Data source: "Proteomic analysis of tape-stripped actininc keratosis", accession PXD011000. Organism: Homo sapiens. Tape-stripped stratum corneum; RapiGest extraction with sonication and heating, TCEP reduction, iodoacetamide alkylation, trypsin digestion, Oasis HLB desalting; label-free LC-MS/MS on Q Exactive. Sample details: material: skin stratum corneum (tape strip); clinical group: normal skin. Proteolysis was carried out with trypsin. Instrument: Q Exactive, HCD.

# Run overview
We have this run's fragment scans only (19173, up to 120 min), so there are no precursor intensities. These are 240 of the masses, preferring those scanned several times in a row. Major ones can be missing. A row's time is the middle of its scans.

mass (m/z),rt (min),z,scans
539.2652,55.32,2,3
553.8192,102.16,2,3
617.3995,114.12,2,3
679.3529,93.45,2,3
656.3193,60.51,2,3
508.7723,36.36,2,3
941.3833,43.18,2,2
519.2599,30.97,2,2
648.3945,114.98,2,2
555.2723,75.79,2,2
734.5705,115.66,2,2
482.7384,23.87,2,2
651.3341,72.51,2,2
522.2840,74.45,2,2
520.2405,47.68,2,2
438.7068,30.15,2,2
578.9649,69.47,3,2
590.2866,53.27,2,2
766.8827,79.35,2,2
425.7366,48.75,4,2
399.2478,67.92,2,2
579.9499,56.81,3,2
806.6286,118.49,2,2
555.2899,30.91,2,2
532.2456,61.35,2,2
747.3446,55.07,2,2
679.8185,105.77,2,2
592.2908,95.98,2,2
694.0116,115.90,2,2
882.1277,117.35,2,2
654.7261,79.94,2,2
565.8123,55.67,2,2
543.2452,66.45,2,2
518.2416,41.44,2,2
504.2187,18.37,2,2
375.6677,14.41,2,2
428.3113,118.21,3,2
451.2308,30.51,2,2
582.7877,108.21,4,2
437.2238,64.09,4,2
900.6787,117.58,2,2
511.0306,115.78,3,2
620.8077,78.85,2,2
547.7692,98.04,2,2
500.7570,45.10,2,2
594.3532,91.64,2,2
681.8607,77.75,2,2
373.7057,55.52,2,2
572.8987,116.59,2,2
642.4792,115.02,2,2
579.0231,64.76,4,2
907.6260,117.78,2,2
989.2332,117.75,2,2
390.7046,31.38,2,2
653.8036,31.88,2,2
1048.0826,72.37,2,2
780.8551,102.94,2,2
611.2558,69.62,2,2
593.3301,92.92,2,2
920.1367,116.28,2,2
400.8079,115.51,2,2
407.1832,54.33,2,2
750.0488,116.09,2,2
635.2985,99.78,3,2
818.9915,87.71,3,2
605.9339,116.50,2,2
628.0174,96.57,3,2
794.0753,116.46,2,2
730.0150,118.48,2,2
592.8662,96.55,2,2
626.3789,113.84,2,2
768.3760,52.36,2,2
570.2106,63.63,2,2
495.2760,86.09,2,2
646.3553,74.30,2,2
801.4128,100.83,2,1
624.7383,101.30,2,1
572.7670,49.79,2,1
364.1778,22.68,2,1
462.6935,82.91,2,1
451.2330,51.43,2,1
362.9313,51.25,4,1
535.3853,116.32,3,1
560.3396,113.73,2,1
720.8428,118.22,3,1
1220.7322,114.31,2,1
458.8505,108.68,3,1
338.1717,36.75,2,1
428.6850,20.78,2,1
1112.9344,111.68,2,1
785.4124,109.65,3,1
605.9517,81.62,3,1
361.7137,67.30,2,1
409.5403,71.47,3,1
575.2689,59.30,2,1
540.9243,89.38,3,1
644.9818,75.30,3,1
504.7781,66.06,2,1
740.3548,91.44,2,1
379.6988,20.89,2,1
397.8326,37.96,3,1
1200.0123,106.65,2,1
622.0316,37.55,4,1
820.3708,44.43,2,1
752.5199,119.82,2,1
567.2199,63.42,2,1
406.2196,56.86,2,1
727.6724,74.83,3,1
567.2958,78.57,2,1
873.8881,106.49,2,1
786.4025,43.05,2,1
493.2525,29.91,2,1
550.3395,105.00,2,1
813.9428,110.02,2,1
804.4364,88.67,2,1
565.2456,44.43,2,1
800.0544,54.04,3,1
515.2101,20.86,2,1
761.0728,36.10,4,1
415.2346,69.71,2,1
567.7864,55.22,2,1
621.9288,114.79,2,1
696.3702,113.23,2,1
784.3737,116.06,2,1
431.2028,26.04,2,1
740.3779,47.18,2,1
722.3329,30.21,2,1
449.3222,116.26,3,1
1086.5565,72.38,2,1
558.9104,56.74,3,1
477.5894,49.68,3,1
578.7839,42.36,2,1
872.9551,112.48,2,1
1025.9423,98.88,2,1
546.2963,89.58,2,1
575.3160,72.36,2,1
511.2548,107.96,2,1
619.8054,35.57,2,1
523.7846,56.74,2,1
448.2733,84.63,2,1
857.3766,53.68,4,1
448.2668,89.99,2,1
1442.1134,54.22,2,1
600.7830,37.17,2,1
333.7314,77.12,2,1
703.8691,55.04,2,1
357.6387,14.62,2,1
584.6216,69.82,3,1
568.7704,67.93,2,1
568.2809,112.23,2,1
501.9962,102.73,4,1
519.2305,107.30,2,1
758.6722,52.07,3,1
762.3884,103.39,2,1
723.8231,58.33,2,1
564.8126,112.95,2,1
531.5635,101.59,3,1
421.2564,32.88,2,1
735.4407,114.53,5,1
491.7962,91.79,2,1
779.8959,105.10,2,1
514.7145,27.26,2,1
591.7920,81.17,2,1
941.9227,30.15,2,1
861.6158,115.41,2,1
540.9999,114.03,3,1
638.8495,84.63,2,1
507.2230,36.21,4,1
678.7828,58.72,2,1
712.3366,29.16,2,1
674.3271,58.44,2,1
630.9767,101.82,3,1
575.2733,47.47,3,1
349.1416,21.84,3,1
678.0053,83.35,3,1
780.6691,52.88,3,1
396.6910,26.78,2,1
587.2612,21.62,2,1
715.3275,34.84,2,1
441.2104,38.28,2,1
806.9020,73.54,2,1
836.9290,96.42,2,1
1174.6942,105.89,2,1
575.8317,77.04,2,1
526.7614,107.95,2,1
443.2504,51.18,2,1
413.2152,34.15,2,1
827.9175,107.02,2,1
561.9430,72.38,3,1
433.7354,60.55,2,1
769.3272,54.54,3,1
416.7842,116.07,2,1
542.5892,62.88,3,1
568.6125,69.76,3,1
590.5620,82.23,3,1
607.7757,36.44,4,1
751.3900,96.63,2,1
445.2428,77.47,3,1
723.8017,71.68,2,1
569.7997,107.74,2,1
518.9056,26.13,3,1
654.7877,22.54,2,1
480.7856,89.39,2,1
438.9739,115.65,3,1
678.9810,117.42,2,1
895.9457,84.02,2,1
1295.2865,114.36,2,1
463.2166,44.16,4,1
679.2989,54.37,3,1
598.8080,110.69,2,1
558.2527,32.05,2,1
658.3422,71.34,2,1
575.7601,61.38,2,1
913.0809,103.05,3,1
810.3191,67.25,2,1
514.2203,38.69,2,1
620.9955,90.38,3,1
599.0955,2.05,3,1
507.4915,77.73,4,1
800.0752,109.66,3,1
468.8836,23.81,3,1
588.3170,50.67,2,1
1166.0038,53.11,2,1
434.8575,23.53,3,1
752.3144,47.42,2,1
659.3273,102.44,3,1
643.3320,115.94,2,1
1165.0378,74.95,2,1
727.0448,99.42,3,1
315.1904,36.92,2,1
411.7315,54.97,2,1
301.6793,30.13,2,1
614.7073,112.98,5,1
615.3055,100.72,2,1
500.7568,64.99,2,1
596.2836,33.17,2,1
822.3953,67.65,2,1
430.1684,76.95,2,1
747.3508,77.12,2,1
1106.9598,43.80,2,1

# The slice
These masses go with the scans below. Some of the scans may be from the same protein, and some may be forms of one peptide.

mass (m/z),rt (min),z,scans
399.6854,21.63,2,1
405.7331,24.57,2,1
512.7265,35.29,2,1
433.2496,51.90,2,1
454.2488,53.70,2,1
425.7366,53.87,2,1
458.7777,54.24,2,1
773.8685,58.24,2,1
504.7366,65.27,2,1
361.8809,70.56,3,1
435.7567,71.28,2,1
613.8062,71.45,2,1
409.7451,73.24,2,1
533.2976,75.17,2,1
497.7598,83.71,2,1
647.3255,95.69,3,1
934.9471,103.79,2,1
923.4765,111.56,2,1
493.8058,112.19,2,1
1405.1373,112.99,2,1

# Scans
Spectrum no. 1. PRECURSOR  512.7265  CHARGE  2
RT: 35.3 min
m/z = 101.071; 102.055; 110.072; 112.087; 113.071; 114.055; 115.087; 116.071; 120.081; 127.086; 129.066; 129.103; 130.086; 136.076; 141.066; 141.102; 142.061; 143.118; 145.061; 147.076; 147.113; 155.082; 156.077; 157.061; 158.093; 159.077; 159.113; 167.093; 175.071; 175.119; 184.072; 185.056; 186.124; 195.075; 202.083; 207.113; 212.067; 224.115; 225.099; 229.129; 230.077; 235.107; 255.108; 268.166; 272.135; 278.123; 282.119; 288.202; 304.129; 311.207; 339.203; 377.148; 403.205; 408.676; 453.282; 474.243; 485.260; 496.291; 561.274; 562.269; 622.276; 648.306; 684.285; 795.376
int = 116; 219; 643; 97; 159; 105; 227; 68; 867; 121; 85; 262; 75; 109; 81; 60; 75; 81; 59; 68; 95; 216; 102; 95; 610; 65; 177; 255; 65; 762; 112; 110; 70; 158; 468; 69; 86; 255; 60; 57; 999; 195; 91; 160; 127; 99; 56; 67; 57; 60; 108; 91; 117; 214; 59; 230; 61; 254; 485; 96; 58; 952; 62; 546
Assignments: 175.119 y1 +R | 403.205 y3 +NN | 474.243 y4 +A | 561.274 y5 +S | 648.306 y6 +S | 795.376 y7 +F | 230.077 b2 +(+57.02)-GD | 377.148 b3 +F | 158.093 y1-NH3 | 272.135 y2-NH3 | 212.067 b2-H2O | 202.083 a2 | 141.066 int SA-H2O | 147.076 int SS-CO | 157.061 int SS-H2O | 159.077 int SA | 175.071 int SS | 207.113 int FS-CO | 235.107 int FS | 112.087 immonium R-NH3 | 120.081 immonium F
Putative peptide: (+57.02)-GDFSSANNR, 70%; or another sequence or form, 30%

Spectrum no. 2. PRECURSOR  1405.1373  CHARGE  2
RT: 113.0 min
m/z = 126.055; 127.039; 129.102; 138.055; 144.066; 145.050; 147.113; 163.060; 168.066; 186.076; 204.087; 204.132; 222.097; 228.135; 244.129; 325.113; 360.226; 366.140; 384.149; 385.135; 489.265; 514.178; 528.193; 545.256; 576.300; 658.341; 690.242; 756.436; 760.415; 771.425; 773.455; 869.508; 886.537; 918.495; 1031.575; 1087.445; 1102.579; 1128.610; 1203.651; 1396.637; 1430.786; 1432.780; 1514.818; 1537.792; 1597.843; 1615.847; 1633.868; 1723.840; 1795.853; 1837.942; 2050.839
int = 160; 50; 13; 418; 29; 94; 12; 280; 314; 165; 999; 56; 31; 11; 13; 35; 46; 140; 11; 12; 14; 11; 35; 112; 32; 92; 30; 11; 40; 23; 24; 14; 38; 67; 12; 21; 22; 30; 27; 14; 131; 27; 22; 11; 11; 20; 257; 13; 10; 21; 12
Assignments: 147.113 y1 +K | 204.132 y2 +G | 545.256 y5 +PDE | 658.341 y6 +L | 771.425 y7 +I | 918.495 y8 +F | 1031.575 y9 +I | 1203.651 y11 +TA | 228.135 b2 +NI | 773.455 b7 | 886.537 b8 +L | 129.102 y1-H2O | 756.436 b7-NH3 | 869.508 b8-NH3 | 138.055 HexNAc fragment | 144.066 HexNAc fragment | 168.066 HexNAc-2H2O | 186.076 HexNAc-H2O | 204.087 HexNAc | 366.140 HexHexNAc | 528.193 Hex2HexNAc | 1430.786 Y0 | 1633.868 Y1
Putative peptide: N(+1378.48)ITAIFILPDEGK, 90%

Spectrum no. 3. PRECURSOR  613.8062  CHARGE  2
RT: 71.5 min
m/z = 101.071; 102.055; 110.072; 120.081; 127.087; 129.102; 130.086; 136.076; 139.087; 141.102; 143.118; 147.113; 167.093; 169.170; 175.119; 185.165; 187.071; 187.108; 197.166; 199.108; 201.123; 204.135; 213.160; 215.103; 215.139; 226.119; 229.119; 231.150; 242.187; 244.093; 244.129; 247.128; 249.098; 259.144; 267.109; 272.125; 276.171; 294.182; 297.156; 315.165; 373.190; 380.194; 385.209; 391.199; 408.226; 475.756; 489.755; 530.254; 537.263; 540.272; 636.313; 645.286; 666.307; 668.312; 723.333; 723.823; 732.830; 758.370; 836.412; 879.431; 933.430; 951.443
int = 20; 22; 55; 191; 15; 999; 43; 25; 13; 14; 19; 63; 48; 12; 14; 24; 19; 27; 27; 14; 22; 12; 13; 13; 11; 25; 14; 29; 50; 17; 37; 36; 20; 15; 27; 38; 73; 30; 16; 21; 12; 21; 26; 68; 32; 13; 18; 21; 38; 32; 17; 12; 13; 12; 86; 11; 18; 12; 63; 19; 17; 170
Assignments: 147.113 y1 +K | 294.182 y2 +F | 408.226 y3 +N | 537.263 y4 +E | 666.307 y5 +E | 723.333 y6 +G | 836.412 y7 +L | 951.443 y8 +D | 540.272 y9++ +K | 276.171 b2 +FK | 391.199 b3 +D | 933.430 b8 | 129.102 y1-H2O | 130.086 y1-NH3 | 259.144 b2-NH3 | 373.190 b3-H2O | 102.055 immonium E | 120.081 immonium F
Putative peptide: FKDLGEENFK, 99%

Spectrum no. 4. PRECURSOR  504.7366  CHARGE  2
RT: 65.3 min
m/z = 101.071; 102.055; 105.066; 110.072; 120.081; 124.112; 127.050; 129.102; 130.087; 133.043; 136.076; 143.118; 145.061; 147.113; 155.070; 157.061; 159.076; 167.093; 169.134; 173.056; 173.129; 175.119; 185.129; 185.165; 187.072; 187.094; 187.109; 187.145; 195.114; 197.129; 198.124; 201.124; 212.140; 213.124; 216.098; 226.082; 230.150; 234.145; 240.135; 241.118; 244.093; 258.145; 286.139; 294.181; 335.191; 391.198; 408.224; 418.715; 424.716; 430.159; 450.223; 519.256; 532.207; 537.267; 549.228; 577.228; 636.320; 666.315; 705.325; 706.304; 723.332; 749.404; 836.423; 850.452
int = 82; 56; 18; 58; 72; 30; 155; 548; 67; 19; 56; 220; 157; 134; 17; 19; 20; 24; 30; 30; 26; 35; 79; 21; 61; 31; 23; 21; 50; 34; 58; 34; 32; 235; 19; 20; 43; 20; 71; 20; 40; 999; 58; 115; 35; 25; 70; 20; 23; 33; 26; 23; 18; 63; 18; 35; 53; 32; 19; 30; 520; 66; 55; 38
Relative to scan 3, the neutral mass is about 218.14 Da lighter. The peaks in common include that scan's y1, y2, y3, y4, y5, y6 and y7. Moved by the same mass: that scan's b3 to 173.056 (b1 here).
Assignments: 147.113 y1 +K | 294.181 y2 +F | 408.224 y3 +N | 537.267 y4 +E | 666.315 y5 +E | 723.332 y6 +G | 836.423 y7 +L | 418.715 y7++ | 173.056 b1 +(+57.02)-D | 286.139 b2 +L | 129.102 y1-H2O | 130.087 y1-NH3 | 391.198 y3-NH3 | 519.256 y4-H2O | 705.325 y6-H2O | 706.304 y6-NH3 | 145.061 a1 | 258.145 a2 | 159.076 int GE-CO | 187.072 int GE | 216.098 int EN-CO | 226.082 int EN-H2O | 244.093 int EN | 430.159 int GEEN | 102.055 immonium E | 120.081 immonium F
Putative peptide: (+57.02)-DLGEENFK, 85%; or D(+57.02)LGEENFK, 5%

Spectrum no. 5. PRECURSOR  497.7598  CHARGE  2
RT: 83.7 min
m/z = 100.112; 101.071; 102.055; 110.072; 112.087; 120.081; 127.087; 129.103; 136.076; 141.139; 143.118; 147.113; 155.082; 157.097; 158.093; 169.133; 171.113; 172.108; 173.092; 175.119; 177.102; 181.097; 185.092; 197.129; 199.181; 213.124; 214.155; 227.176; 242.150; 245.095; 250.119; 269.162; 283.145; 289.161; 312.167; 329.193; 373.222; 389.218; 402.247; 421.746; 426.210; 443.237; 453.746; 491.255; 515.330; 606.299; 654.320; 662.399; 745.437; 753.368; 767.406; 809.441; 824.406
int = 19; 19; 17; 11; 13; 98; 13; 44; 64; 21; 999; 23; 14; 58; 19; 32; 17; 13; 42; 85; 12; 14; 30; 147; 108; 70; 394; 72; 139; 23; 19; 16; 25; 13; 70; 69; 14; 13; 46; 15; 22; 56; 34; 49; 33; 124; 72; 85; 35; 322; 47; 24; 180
Assignments: 175.119 y1 +R | 329.193 y3 +PG | 443.237 y4 +N | 606.299 y5 +Y | 753.368 y6 +F | 824.406 y7 +A | 171.113 b1 +(+57.02)-L | 242.150 b2 +A | 389.218 b3 +F | 158.093 y1-NH3 | 312.167 y3-NH3 | 426.210 y4-NH3 | 143.118 a1 | 214.155 a2 | 127.087 int PG-CO | 155.082 int PG | 112.087 immonium R-NH3 | 120.081 immonium F | 136.076 immonium Y
Putative peptide: (+57.02)-LAFYNPGR, 85%; or another sequence or form, 15%

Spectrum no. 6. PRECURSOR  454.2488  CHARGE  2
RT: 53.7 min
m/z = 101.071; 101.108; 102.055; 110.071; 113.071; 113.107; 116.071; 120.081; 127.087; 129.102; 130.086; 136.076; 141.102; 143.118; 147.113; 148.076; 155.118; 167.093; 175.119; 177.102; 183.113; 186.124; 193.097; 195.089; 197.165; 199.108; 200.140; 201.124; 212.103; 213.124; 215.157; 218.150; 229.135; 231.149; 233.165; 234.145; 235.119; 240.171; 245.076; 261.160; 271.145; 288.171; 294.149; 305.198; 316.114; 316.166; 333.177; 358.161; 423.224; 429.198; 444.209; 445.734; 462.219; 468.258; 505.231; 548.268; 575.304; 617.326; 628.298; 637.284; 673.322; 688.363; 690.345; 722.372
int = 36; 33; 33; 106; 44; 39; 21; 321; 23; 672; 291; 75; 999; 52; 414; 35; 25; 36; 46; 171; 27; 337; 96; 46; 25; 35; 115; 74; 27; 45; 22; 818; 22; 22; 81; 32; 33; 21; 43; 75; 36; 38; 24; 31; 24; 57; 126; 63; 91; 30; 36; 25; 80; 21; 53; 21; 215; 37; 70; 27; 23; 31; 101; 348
Assignments: 147.113 y1 +K | 218.150 y2 +A | 333.177 y3 +D | 462.219 y4 +E | 575.304 y5 +L | 722.372 y6 +F | 186.124 b1 +(+57.02)-K | 690.345 b5 | 129.102 y1-H2O | 130.086 y1-NH3 | 200.140 y2-H2O | 201.124 y2-NH3 | 444.209 y4-H2O | 316.166 b2-NH3 | 673.322 b5-NH3 | 305.198 a2 | 445.734 prec-NH3++ | 233.165 int FL-CO | 245.076 int ED | 261.160 int FL | 316.114 int EDA | 358.161 int LED | 429.198 int LEDA | 505.231 int FLED | 101.108 immonium K | 102.055 immonium E | 120.081 immonium F
Putative peptide: (+57.02)-KFLEDAK, 90%

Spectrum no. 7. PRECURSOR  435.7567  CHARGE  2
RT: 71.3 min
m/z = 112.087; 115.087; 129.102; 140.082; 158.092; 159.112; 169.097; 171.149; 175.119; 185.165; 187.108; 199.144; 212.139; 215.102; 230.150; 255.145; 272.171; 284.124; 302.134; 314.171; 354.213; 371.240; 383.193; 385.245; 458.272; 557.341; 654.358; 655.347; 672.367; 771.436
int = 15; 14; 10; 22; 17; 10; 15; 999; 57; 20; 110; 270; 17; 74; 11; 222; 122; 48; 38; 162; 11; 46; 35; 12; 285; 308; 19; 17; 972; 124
Assignments: 175.119 y1 +R | 272.171 y2 +P | 371.240 y3 +V | 458.272 y4 +S | 557.341 y5 +V | 672.367 y6 +D | 771.436 y7 +V | 199.144 b2 +VV | 314.171 b3 +D | 158.092 y1-NH3 | 255.145 y2-NH3 | 354.213 y3-NH3 | 654.358 y6-H2O | 655.347 y6-NH3 | 171.149 a2 | 159.112 int VS-CO | 169.097 int VS-H2O | 187.108 int VS | 215.102 int VD | 284.124 int DVS-H2O | 302.134 int DVS | 112.087 immonium R-NH3
Putative peptide: VVDVSVPR, 99%

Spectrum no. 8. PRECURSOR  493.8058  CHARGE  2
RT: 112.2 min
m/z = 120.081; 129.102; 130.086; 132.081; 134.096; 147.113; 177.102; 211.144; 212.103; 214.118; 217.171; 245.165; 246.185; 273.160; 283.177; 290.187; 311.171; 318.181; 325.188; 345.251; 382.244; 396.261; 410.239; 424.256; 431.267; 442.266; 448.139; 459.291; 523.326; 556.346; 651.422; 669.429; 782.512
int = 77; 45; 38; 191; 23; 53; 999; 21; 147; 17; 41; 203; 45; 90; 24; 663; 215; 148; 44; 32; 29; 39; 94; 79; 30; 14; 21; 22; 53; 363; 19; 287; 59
Assignments: 147.113 y1 +K | 246.185 y2 +V | 345.251 y3 +V | 459.291 y4 +N | 556.346 y5 +P | 669.429 y6 +I | 782.512 y7 +I | 318.181 b2 +(+57.02)-FI | 431.267 b3 +I | 129.102 y1-H2O | 130.086 y1-NH3 | 442.266 y4-NH3 | 177.102 a1 | 290.187 a2 | 211.144 int IP | 212.103 int PN | 214.118 int NV | 311.171 int PNV | 325.188 int IPN | 410.239 int PNVV | 424.256 int IPNV | 120.081 immonium F
Putative peptide: (+57.02)-FIIPNVVK, 85%; or another sequence or form, 15%

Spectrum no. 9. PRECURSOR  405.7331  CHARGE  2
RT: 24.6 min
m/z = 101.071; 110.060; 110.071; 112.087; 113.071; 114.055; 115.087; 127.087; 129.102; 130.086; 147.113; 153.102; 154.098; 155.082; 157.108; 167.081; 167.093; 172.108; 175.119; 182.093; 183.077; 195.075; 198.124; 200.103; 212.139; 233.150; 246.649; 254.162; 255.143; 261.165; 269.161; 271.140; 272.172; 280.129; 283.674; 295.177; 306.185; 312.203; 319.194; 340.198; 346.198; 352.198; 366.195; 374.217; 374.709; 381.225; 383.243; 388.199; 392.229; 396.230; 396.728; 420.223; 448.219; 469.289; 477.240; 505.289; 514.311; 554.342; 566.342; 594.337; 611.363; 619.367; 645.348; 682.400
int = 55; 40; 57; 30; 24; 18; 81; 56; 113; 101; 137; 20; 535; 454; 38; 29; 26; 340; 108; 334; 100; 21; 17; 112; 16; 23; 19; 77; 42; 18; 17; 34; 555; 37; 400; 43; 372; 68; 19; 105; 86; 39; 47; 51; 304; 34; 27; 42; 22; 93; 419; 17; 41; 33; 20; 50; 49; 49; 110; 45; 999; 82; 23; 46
Assignments: 175.119 y1 +R | 272.172 y2 +P | 554.342 y4 +PK(+57.02) | 611.363 y5 +G | 306.185 y5++ | 682.400 y6 +A | 200.103 b2 +QA | 157.108 y1-H2O | 254.162 y2-H2O | 255.143 y2-NH3 | 269.161 y4-NH3++ | 594.337 y5-NH3 | 182.093 b2-H2O | 183.077 b2-NH3 | 101.071 a1 | 172.108 a2 | 396.728 prec-H2O++ | 127.087 int GP-CO | 155.082 int GP | 340.198 int GPK(+57.02) | 112.087 immonium R-NH3
Putative peptide: QAGPK(+57.02)PR, 50%; or another sequence or form, 50%

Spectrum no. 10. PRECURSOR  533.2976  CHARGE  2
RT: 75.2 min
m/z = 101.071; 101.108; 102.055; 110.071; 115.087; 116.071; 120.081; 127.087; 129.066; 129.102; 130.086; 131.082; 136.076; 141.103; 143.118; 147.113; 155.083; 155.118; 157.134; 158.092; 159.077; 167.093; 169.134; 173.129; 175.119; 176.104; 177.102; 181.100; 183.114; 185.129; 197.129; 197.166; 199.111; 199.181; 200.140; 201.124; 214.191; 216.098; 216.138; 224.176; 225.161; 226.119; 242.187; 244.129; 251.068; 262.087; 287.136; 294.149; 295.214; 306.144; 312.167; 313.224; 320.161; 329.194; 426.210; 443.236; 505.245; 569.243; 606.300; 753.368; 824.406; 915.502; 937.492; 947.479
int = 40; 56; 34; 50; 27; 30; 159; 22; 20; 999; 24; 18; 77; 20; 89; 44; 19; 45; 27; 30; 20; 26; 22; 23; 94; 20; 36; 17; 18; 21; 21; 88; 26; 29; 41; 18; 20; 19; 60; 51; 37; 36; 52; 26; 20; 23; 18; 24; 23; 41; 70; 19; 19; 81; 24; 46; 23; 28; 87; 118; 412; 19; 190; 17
Relative to scan 5, this peptide measures about 71.08 Da heavier. Shared peaks include that scan's y1, y3, y4, y5, y6 and y7. Shifted by that mass: scan 5's b1 to 242.187 (b2 here), b2 to 313.224 (b3 here).
Assignments: 175.119 y1 +R | 329.194 y3 +PG | 443.236 y4 +N | 606.300 y5 +Y | 753.368 y6 +F | 824.406 y7 +A | 937.492 y8 +L | 242.187 b2 +KL | 313.224 b3 +A | 158.092 y1-NH3 | 312.167 y3-NH3 | 426.210 y4-NH3 | 224.176 b2-H2O | 225.161 b2-NH3 | 295.214 b3-H2O | 101.108 a1 | 214.191 a2 | 127.087 int PG-CO | 155.083 int PG | 157.134 int LA-CO | 185.129 int LA | 120.081 immonium F | 136.076 immonium Y
Putative peptide: KLAFYNPGR, 99%

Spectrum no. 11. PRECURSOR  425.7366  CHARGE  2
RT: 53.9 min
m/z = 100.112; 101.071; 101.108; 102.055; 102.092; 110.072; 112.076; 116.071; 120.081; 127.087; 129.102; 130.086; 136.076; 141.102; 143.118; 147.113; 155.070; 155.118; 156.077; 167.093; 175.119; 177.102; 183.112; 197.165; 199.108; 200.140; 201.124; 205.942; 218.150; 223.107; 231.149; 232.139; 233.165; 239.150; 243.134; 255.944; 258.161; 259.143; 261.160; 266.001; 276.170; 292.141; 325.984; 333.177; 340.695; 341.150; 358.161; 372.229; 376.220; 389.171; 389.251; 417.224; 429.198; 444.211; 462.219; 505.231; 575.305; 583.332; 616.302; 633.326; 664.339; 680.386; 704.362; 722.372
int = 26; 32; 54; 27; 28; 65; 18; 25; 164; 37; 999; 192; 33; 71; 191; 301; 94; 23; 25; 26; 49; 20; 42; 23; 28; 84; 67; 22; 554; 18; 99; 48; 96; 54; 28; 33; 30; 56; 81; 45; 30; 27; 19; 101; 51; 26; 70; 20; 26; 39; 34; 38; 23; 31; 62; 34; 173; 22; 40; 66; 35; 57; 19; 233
Relative to scan 6, the neutral mass is about 57.02 Da lighter. Shared peaks include scan 6's y1, y2, y3, y4, y5 and y6. Shifted by that mass: that scan's b5 to 633.326.
Assignments: 147.113 y1 +K | 218.150 y2 +A | 333.177 y3 +D | 462.219 y4 +E | 575.305 y5 +L | 722.372 y6 +F | 276.170 b2 +KF | 389.251 b3 +L | 633.326 b5 +ED | 704.362 b6 +A | 129.102 y1-H2O | 130.086 y1-NH3 | 200.140 y2-H2O | 201.124 y2-NH3 | 444.211 y4-H2O | 258.161 b2-H2O | 259.143 b2-NH3 | 372.229 b3-NH3 | 616.302 b5-NH3 | 101.108 a1 | 417.224 prec-NH3++ | 233.165 int FL-CO | 243.134 int LE | 261.160 int FL | 358.161 int LED | 429.198 int LEDA | 505.231 int FLED | 102.055 immonium E | 120.081 immonium F
Putative peptide: KFLEDAK, 99%

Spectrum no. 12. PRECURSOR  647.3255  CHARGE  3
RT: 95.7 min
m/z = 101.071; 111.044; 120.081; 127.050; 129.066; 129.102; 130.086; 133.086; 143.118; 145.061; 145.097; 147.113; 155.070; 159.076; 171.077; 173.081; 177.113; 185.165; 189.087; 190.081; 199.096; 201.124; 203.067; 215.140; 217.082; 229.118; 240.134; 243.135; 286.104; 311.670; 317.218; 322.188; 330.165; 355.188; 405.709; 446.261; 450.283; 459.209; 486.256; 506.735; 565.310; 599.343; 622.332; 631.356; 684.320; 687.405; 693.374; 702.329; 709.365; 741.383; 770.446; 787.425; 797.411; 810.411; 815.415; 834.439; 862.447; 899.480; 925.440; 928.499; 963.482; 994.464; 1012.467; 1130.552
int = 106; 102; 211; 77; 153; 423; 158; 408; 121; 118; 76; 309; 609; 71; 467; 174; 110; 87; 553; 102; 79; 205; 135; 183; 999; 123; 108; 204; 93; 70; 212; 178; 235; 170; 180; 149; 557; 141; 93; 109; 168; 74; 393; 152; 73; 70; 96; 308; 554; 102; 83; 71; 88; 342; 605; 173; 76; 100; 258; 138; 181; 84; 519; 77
Assignments: 147.113 y1 +K | 450.283 y3 +FR | 565.310 y4 +D | 622.332 y5 +G | 311.670 y5++ | 709.365 y6 +S | 355.188 y6++ | 810.411 y7 +T | 405.709 y7++ | 925.440 y8 +D | 1012.467 y9 +S | 506.735 y9++ | 741.383 y13++ | 862.447 y15++ +LE | 217.082 b2 +TD | 330.165 b3 +L | 459.209 b4 +E | 702.329 b6 +KD | 815.415 b7 +I | 928.499 b8 +I | 1130.552 b10 +SD | 129.102 y1-H2O | 130.086 y1-NH3 | 994.464 y9-H2O | 684.320 b6-H2O | 797.411 b7-H2O | 189.087 a2 | 787.425 a7 | 127.050 int SG-H2O | 145.061 int SG | 201.124 int IS | 203.067 int SD | 215.140 int LE-CO | 229.118 int DL | 243.135 int LE | 486.256 int DLEK | 120.081 immonium F
Putative peptide: TDLEKDIISDTSGDFRK, 99%

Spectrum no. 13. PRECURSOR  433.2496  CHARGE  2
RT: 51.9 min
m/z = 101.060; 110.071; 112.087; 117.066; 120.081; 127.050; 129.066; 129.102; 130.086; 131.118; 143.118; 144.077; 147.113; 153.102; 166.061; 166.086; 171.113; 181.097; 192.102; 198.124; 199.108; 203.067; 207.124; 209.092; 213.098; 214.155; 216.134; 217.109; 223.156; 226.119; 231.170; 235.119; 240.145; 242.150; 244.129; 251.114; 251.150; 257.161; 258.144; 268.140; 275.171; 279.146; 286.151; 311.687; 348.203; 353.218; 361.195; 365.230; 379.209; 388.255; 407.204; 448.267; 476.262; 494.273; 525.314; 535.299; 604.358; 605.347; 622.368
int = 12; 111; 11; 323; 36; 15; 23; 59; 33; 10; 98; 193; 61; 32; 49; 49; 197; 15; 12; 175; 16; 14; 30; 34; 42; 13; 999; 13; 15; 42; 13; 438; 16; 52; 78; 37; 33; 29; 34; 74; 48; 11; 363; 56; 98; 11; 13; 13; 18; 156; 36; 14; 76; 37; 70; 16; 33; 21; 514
Assignments: 147.113 y1 +K | 275.171 y2 +Q | 388.255 y3 +L | 525.314 y4 +H | 622.368 y5 +P | 311.687 y5++ | 244.129 b2 +(+57.02)-SV | 129.102 y1-H2O | 130.086 y1-NH3 | 257.161 y2-H2O | 258.144 y2-NH3 | 605.347 y5-NH3 | 226.119 b2-H2O | 117.066 a1 | 216.134 a2 | 207.124 int PH-CO | 214.155 int LQ-CO | 223.156 int HL-CO | 235.119 int PH | 242.150 int LQ | 251.150 int HL | 348.203 int PHL | 379.209 int HLQ | 476.262 int PHLQ | 110.071 immonium H
Putative peptide: (+57.02)-SVPHLQK, 70%; or another sequence or form, 30%

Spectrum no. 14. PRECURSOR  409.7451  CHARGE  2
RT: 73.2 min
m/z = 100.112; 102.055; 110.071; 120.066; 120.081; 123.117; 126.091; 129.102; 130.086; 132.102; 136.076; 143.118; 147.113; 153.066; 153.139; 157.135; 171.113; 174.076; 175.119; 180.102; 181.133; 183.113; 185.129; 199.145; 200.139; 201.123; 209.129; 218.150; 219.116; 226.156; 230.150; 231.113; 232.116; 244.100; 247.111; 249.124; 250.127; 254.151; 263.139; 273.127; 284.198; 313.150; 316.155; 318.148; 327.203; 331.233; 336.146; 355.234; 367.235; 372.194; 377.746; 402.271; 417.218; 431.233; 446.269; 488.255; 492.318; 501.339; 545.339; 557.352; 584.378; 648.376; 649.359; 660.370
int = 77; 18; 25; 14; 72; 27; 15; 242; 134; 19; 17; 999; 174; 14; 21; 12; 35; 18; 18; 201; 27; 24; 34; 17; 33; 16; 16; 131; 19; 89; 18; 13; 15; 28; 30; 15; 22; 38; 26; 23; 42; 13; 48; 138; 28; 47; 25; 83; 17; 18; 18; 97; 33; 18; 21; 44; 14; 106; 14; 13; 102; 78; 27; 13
Assignments: 147.113 y1 +K | 218.150 y2 +A | 331.233 y3 +L | 402.271 y4 +A | 501.339 y5 +V | 648.376 y6 +M(+15.99) | 171.113 b1 +(+57.02)-L | 318.148 b2 +M(+15.99) | 417.218 b3 +V | 488.255 b4 +A | 129.102 y1-H2O | 130.086 y1-NH3 | 200.139 y2-H2O | 201.123 y2-NH3 | 584.378 y6-CH4SO | 254.151 b2-CH4SO | 143.118 a1 | 377.746 prec-CH4SO++ | 157.135 int AL-CO | 185.129 int AL | 219.116 int M(+15.99)V-CO | 247.111 int M(+15.99)V | 284.198 int VAL | 355.234 int VALA | 431.233 int M(+15.99)VAL
Putative peptide: (+57.02)-LM(+15.99)VALAK, 90%

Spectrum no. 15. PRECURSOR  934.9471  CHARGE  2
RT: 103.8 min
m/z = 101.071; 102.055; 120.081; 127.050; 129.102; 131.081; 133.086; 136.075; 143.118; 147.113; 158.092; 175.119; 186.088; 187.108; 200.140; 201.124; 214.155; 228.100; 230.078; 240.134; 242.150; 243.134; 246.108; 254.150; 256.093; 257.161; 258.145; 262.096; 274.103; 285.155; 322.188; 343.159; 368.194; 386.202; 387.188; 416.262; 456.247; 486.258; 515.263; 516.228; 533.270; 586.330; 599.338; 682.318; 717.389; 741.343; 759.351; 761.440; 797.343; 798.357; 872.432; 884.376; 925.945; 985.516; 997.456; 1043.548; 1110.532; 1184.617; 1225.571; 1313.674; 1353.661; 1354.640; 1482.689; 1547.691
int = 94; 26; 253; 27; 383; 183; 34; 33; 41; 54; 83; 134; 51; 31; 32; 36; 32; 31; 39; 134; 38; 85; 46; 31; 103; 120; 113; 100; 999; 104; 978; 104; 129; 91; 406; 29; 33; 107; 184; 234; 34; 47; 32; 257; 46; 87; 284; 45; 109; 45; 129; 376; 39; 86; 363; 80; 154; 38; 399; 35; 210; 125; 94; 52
Assignments: 175.119 y1 +R | 322.188 y2 +F | 682.318 y6 | 797.343 y7 +D | 884.376 y8 +S | 997.456 y9 +I | 1110.532 y10 +I | 1225.571 y11 +D | 1353.661 y12 +K | 1482.689 y13 +E | 274.103 b2 +(+57.02)-TD | 387.188 b3 +L | 516.228 b4 +E | 759.351 b6 +KD | 872.432 b7 +I | 985.516 b8 +I | 1547.691 b14 | 158.092 y1-NH3 | 256.093 b2-H2O | 741.343 b6-H2O | 131.081 a1 | 246.108 a2 | 925.945 prec-H2O++ | 201.124 int IS | 240.134 int EK-H2O | 243.134 int LE | 258.145 int EK | 486.258 int DLEK | 102.055 immonium E | 120.081 immonium F
Putative peptide: (+57.02)-TDLEKDIISDTSGDFR, 75%; or another sequence or form, 25%

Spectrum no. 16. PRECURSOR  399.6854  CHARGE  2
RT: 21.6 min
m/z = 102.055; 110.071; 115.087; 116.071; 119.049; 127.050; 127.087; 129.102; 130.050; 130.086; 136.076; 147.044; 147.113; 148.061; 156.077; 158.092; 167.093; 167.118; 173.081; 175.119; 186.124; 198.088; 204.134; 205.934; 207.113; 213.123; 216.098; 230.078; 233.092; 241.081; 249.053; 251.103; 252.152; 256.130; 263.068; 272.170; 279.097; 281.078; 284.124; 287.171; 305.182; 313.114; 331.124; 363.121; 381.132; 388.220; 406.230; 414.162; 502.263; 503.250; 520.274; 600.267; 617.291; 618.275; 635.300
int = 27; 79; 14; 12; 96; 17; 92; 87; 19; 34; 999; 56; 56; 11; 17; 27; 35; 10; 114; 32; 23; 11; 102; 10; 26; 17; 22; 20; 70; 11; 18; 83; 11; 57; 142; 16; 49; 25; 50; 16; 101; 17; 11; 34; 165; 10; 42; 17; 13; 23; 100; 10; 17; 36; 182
Assignments: 147.113 y1 +K | 204.134 y2 +G | 305.182 y3 +T | 406.230 y4 +T | 520.274 y5 +N | 635.300 y6 +D | 279.097 b2 +YD | 129.102 y1-H2O | 130.086 y1-NH3 | 186.124 y2-H2O | 287.171 y3-H2O | 388.220 y4-H2O | 502.263 y5-H2O | 503.250 y5-NH3 | 617.291 y6-H2O | 618.275 y6-NH3 | 251.103 a2 | 198.088 int NT-H2O | 216.098 int NT | 230.078 int DN | 313.114 int DNT-H2O | 331.124 int DNT | 136.076 immonium Y
Putative peptide: YDNTTGK, 99%

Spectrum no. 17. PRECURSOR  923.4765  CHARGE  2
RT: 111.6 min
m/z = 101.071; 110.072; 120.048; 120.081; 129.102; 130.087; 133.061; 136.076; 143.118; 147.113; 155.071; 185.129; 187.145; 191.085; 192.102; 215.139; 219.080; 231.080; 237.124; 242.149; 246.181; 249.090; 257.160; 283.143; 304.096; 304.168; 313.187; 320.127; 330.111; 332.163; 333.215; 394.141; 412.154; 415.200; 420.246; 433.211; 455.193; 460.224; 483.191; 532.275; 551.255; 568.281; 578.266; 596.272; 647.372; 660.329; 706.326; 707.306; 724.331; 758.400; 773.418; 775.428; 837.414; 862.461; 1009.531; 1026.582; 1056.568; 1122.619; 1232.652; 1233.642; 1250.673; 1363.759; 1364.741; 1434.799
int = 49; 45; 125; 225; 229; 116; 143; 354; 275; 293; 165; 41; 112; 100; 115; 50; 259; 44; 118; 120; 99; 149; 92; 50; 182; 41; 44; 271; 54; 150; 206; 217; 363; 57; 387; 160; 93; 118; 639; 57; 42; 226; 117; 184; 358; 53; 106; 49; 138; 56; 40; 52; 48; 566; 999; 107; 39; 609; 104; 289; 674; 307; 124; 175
Assignments: 147.113 y1 +K | 246.181 y2 +V | 333.215 y3 +S | 420.246 y4 +S | 647.372 y7 +GGI | 775.428 y8 +Q | 862.461 y9 +S | 1009.531 y10 +F | 1122.619 y11 +I | 1250.673 y12 +Q | 1363.759 y13 +L | 1434.799 y14 +A | 412.154 b3 +YTM(+15.99) | 483.191 b4 +A | 596.272 b5 +L | 724.331 b6 +Q | 837.414 b7 +I | 129.102 y1-H2O | 130.087 y1-NH3 | 758.400 y8-NH3 | 1232.652 y12-H2O | 1233.642 y12-NH3 | 394.141 b3-H2O | 532.275 b5-CH4SO | 578.266 b5-H2O | 706.326 b6-H2O | 707.306 b6-NH3 | 773.418 b7-CH4SO | 237.124 a2 | 455.193 a4 | 568.281 a5 | 185.129 int AL | 191.085 int M(+15.99)A-CO | 219.080 int M(+15.99)A | 231.080 int TM(+15.99)-H2O | 242.149 int LQ | 249.090 int TM(+15.99) | 313.187 int ALQ | 320.127 int TM(+15.99)A | 332.163 int M(+15.99)AL | 433.211 int TM(+15.99)AL | 460.224 int M(+15.99)ALQ | 101.071 immonium Q | 120.081 immonium F | 136.076 immonium Y
Putative peptide: YTM(+15.99)ALQIFSQGGISSVK, 99%

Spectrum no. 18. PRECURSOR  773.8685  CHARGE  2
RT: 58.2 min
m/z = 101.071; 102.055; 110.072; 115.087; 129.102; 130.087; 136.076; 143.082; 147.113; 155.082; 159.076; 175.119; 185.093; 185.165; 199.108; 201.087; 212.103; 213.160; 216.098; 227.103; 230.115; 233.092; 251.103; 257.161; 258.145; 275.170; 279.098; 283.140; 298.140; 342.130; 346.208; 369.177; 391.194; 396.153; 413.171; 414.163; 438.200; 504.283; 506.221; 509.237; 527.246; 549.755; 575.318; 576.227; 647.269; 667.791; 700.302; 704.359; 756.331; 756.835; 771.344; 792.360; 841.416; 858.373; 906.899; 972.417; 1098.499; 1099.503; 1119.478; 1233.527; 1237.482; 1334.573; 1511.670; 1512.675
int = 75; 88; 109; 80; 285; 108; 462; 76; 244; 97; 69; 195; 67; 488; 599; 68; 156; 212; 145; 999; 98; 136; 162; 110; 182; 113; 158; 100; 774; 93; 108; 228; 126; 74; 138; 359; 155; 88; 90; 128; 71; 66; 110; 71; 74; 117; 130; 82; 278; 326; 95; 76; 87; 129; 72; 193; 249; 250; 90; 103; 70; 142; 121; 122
Assignments: 175.119 y1 +R | 391.194 y3 +TD | 506.221 y4 +D | 700.302 y5 +H(+57.02) | 771.344 y6 +A | 858.373 y7 +S | 972.417 y8 +N | 1119.478 y9 +F | 1233.527 y10 +N | 1334.573 y11 +T | 667.791 y11++ | 213.160 b2 +VI | 575.318 b5 +TNF | 185.165 a2 | 110.072 immonium H
Putative peptide: VITNFNSAH(+57.02)DTDR, 75%; or another sequence or form, 25%

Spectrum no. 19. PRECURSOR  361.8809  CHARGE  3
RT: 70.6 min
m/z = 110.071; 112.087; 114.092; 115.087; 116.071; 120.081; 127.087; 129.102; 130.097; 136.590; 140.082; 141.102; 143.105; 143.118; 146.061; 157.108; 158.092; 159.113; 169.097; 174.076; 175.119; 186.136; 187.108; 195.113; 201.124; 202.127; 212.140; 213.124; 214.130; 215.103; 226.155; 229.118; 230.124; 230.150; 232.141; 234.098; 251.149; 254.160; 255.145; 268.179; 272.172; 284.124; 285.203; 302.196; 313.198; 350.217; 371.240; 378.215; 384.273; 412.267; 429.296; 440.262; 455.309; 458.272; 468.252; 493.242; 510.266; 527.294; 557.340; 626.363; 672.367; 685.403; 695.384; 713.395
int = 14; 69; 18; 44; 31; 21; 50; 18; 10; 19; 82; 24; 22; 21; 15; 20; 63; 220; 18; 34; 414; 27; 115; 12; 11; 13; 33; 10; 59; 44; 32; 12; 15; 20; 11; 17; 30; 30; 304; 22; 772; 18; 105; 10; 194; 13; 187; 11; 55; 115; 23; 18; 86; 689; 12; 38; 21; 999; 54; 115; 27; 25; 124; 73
Against scan 7, the neutral mass is about 213.12 Da heavier. Recurring here: that scan's y1, y2, y3, y4, y5 and y6. Shifted by that mass: scan 7's b2 to 412.267 (b3 here), b3 to 527.294 (b4 here).
Assignments: 175.119 y1 +R | 272.172 y2 +P | 136.590 y2++ | 371.240 y3 +V | 458.272 y4 +S | 557.340 y5 +V | 672.367 y6 +D | 214.130 b1 +(+57.02)-R | 313.198 b2 +V | 412.267 b3 +V | 527.294 b4 +D | 626.363 b5 +V | 713.395 b6 +S | 157.108 y1-H2O | 158.092 y1-NH3 | 254.160 y2-H2O | 255.145 y2-NH3 | 440.262 y4-H2O | 510.266 b4-NH3 | 695.384 b6-H2O | 186.136 a1 | 285.203 a2 | 384.273 a3 | 685.403 a6 | 159.113 int VS-CO | 169.097 int VS-H2O | 187.108 int VS | 215.103 int VD | 112.087 immonium R-NH3
Putative peptide: (+57.02)-RVVDVSVPR, 85%; or another sequence or form, 15%

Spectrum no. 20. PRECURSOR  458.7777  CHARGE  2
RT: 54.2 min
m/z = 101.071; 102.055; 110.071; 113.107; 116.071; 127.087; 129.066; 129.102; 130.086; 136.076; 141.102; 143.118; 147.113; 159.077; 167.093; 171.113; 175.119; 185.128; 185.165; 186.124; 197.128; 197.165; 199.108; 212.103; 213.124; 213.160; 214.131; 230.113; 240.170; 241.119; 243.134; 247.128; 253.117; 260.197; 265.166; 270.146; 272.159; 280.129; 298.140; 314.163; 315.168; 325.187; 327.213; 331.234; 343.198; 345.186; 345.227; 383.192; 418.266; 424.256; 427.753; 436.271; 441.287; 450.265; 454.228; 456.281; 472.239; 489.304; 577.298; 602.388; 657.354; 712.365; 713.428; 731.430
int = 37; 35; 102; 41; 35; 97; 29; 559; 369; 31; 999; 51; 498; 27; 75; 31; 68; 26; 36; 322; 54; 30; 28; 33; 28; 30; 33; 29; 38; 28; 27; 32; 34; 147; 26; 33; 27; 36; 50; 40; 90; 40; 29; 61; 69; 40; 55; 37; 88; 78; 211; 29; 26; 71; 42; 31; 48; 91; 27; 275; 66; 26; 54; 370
Assignments: 147.113 y1 +K | 260.197 y2 +L | 331.234 y3 +A | 418.266 y4 +S | 489.304 y5 +A | 602.388 y6 +L | 731.430 y7 +E | 186.124 b1 +(+57.02)-K | 315.168 b2 +E | 657.354 b6 | 129.102 y1-H2O | 130.086 y1-NH3 | 298.140 b2-NH3 | 450.265 prec-NH3++ | 159.077 int AS | 185.128 int LA | 212.103 int ASA-H2O | 230.113 int ASA | 243.134 int EL | 272.159 int LAS | 343.198 int LASA | 102.055 immonium E
Putative peptide: (+57.02)-KELASALK, 85%; or another sequence or form, 15%

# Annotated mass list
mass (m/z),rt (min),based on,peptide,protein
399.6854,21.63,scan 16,YDNTTGK,TGM3
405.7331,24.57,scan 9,QAGPK(+57.02)PR (only a guess),-
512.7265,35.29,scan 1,(+57.02)-GDFSSANNR (uncertain),"FGA, if the peptide is right"
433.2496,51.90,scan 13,(+57.02)-SVPHLQK (uncertain),"ANXA2 (or a close relative), if the peptide is right"
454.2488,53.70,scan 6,(+57.02)-KFLEDAK,SERPINA12
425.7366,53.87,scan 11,KFLEDAK,SERPINA12
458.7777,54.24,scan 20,(+57.02)-KELASALK,ANXA2 (or a close relative)
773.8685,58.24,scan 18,VITNFNSAH(+57.02)DTDR (uncertain),"TGM3, if the peptide is right"
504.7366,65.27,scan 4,(+57.02)-DLGEENFK (site uncertain),ALB
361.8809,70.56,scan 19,(+57.02)-RVVDVSVPR,SERPINA12
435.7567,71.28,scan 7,VVDVSVPR,SERPINA12
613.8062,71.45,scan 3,FKDLGEENFK,ALB
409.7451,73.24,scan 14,(+57.02)-LM(+15.99)VALAK,ANXA2 (or a close relative)
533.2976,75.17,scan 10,KLAFYNPGR,SERPINA12
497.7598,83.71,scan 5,(+57.02)-LAFYNPGR,SERPINA12
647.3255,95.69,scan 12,TDLEKDIISDTSGDFRK,ANXA2 (or a close relative)
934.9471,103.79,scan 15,(+57.02)-TDLEKDIISDTSGDFR (uncertain),"ANXA2 (or a close relative), if the peptide is right"
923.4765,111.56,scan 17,YTM(+15.99)ALQIFSQGGISSVK,TGM3
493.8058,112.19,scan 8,(+57.02)-FIIPNVVK,LDHA
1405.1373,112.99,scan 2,N(+1378.48)ITAIFILPDEGK,SERPINA12

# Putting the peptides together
- Scans 2, 5, 6, 7, 10, 11 and 19: 6 peptides of Serpin A12 (SERPINA12, Q8IW75). These scans cover residues 62-70, 149-155, 267-279 and 302-310 of its 414 residues.
- Scans 3 and 4: 2 peptides of Albumin (ALB, P02768). These scans cover residues 35-44 of its 609 residues.
- Scans 12, 14 and 20: 3 peptides of Annexin A2 (ANXA2, P07355). These scans cover residues 81-88 and 153-176 of its 339 residues. Each could also come from a close relative. Scans 13 and 15 may belong here too.
- Scans 16 and 17: 2 peptides of Protein-glutamine gamma-glutamyltransferase E (TGM3, Q08188). These scans cover residues 111-127 and 402-408 of its 693 residues. Scan 18 may belong here too.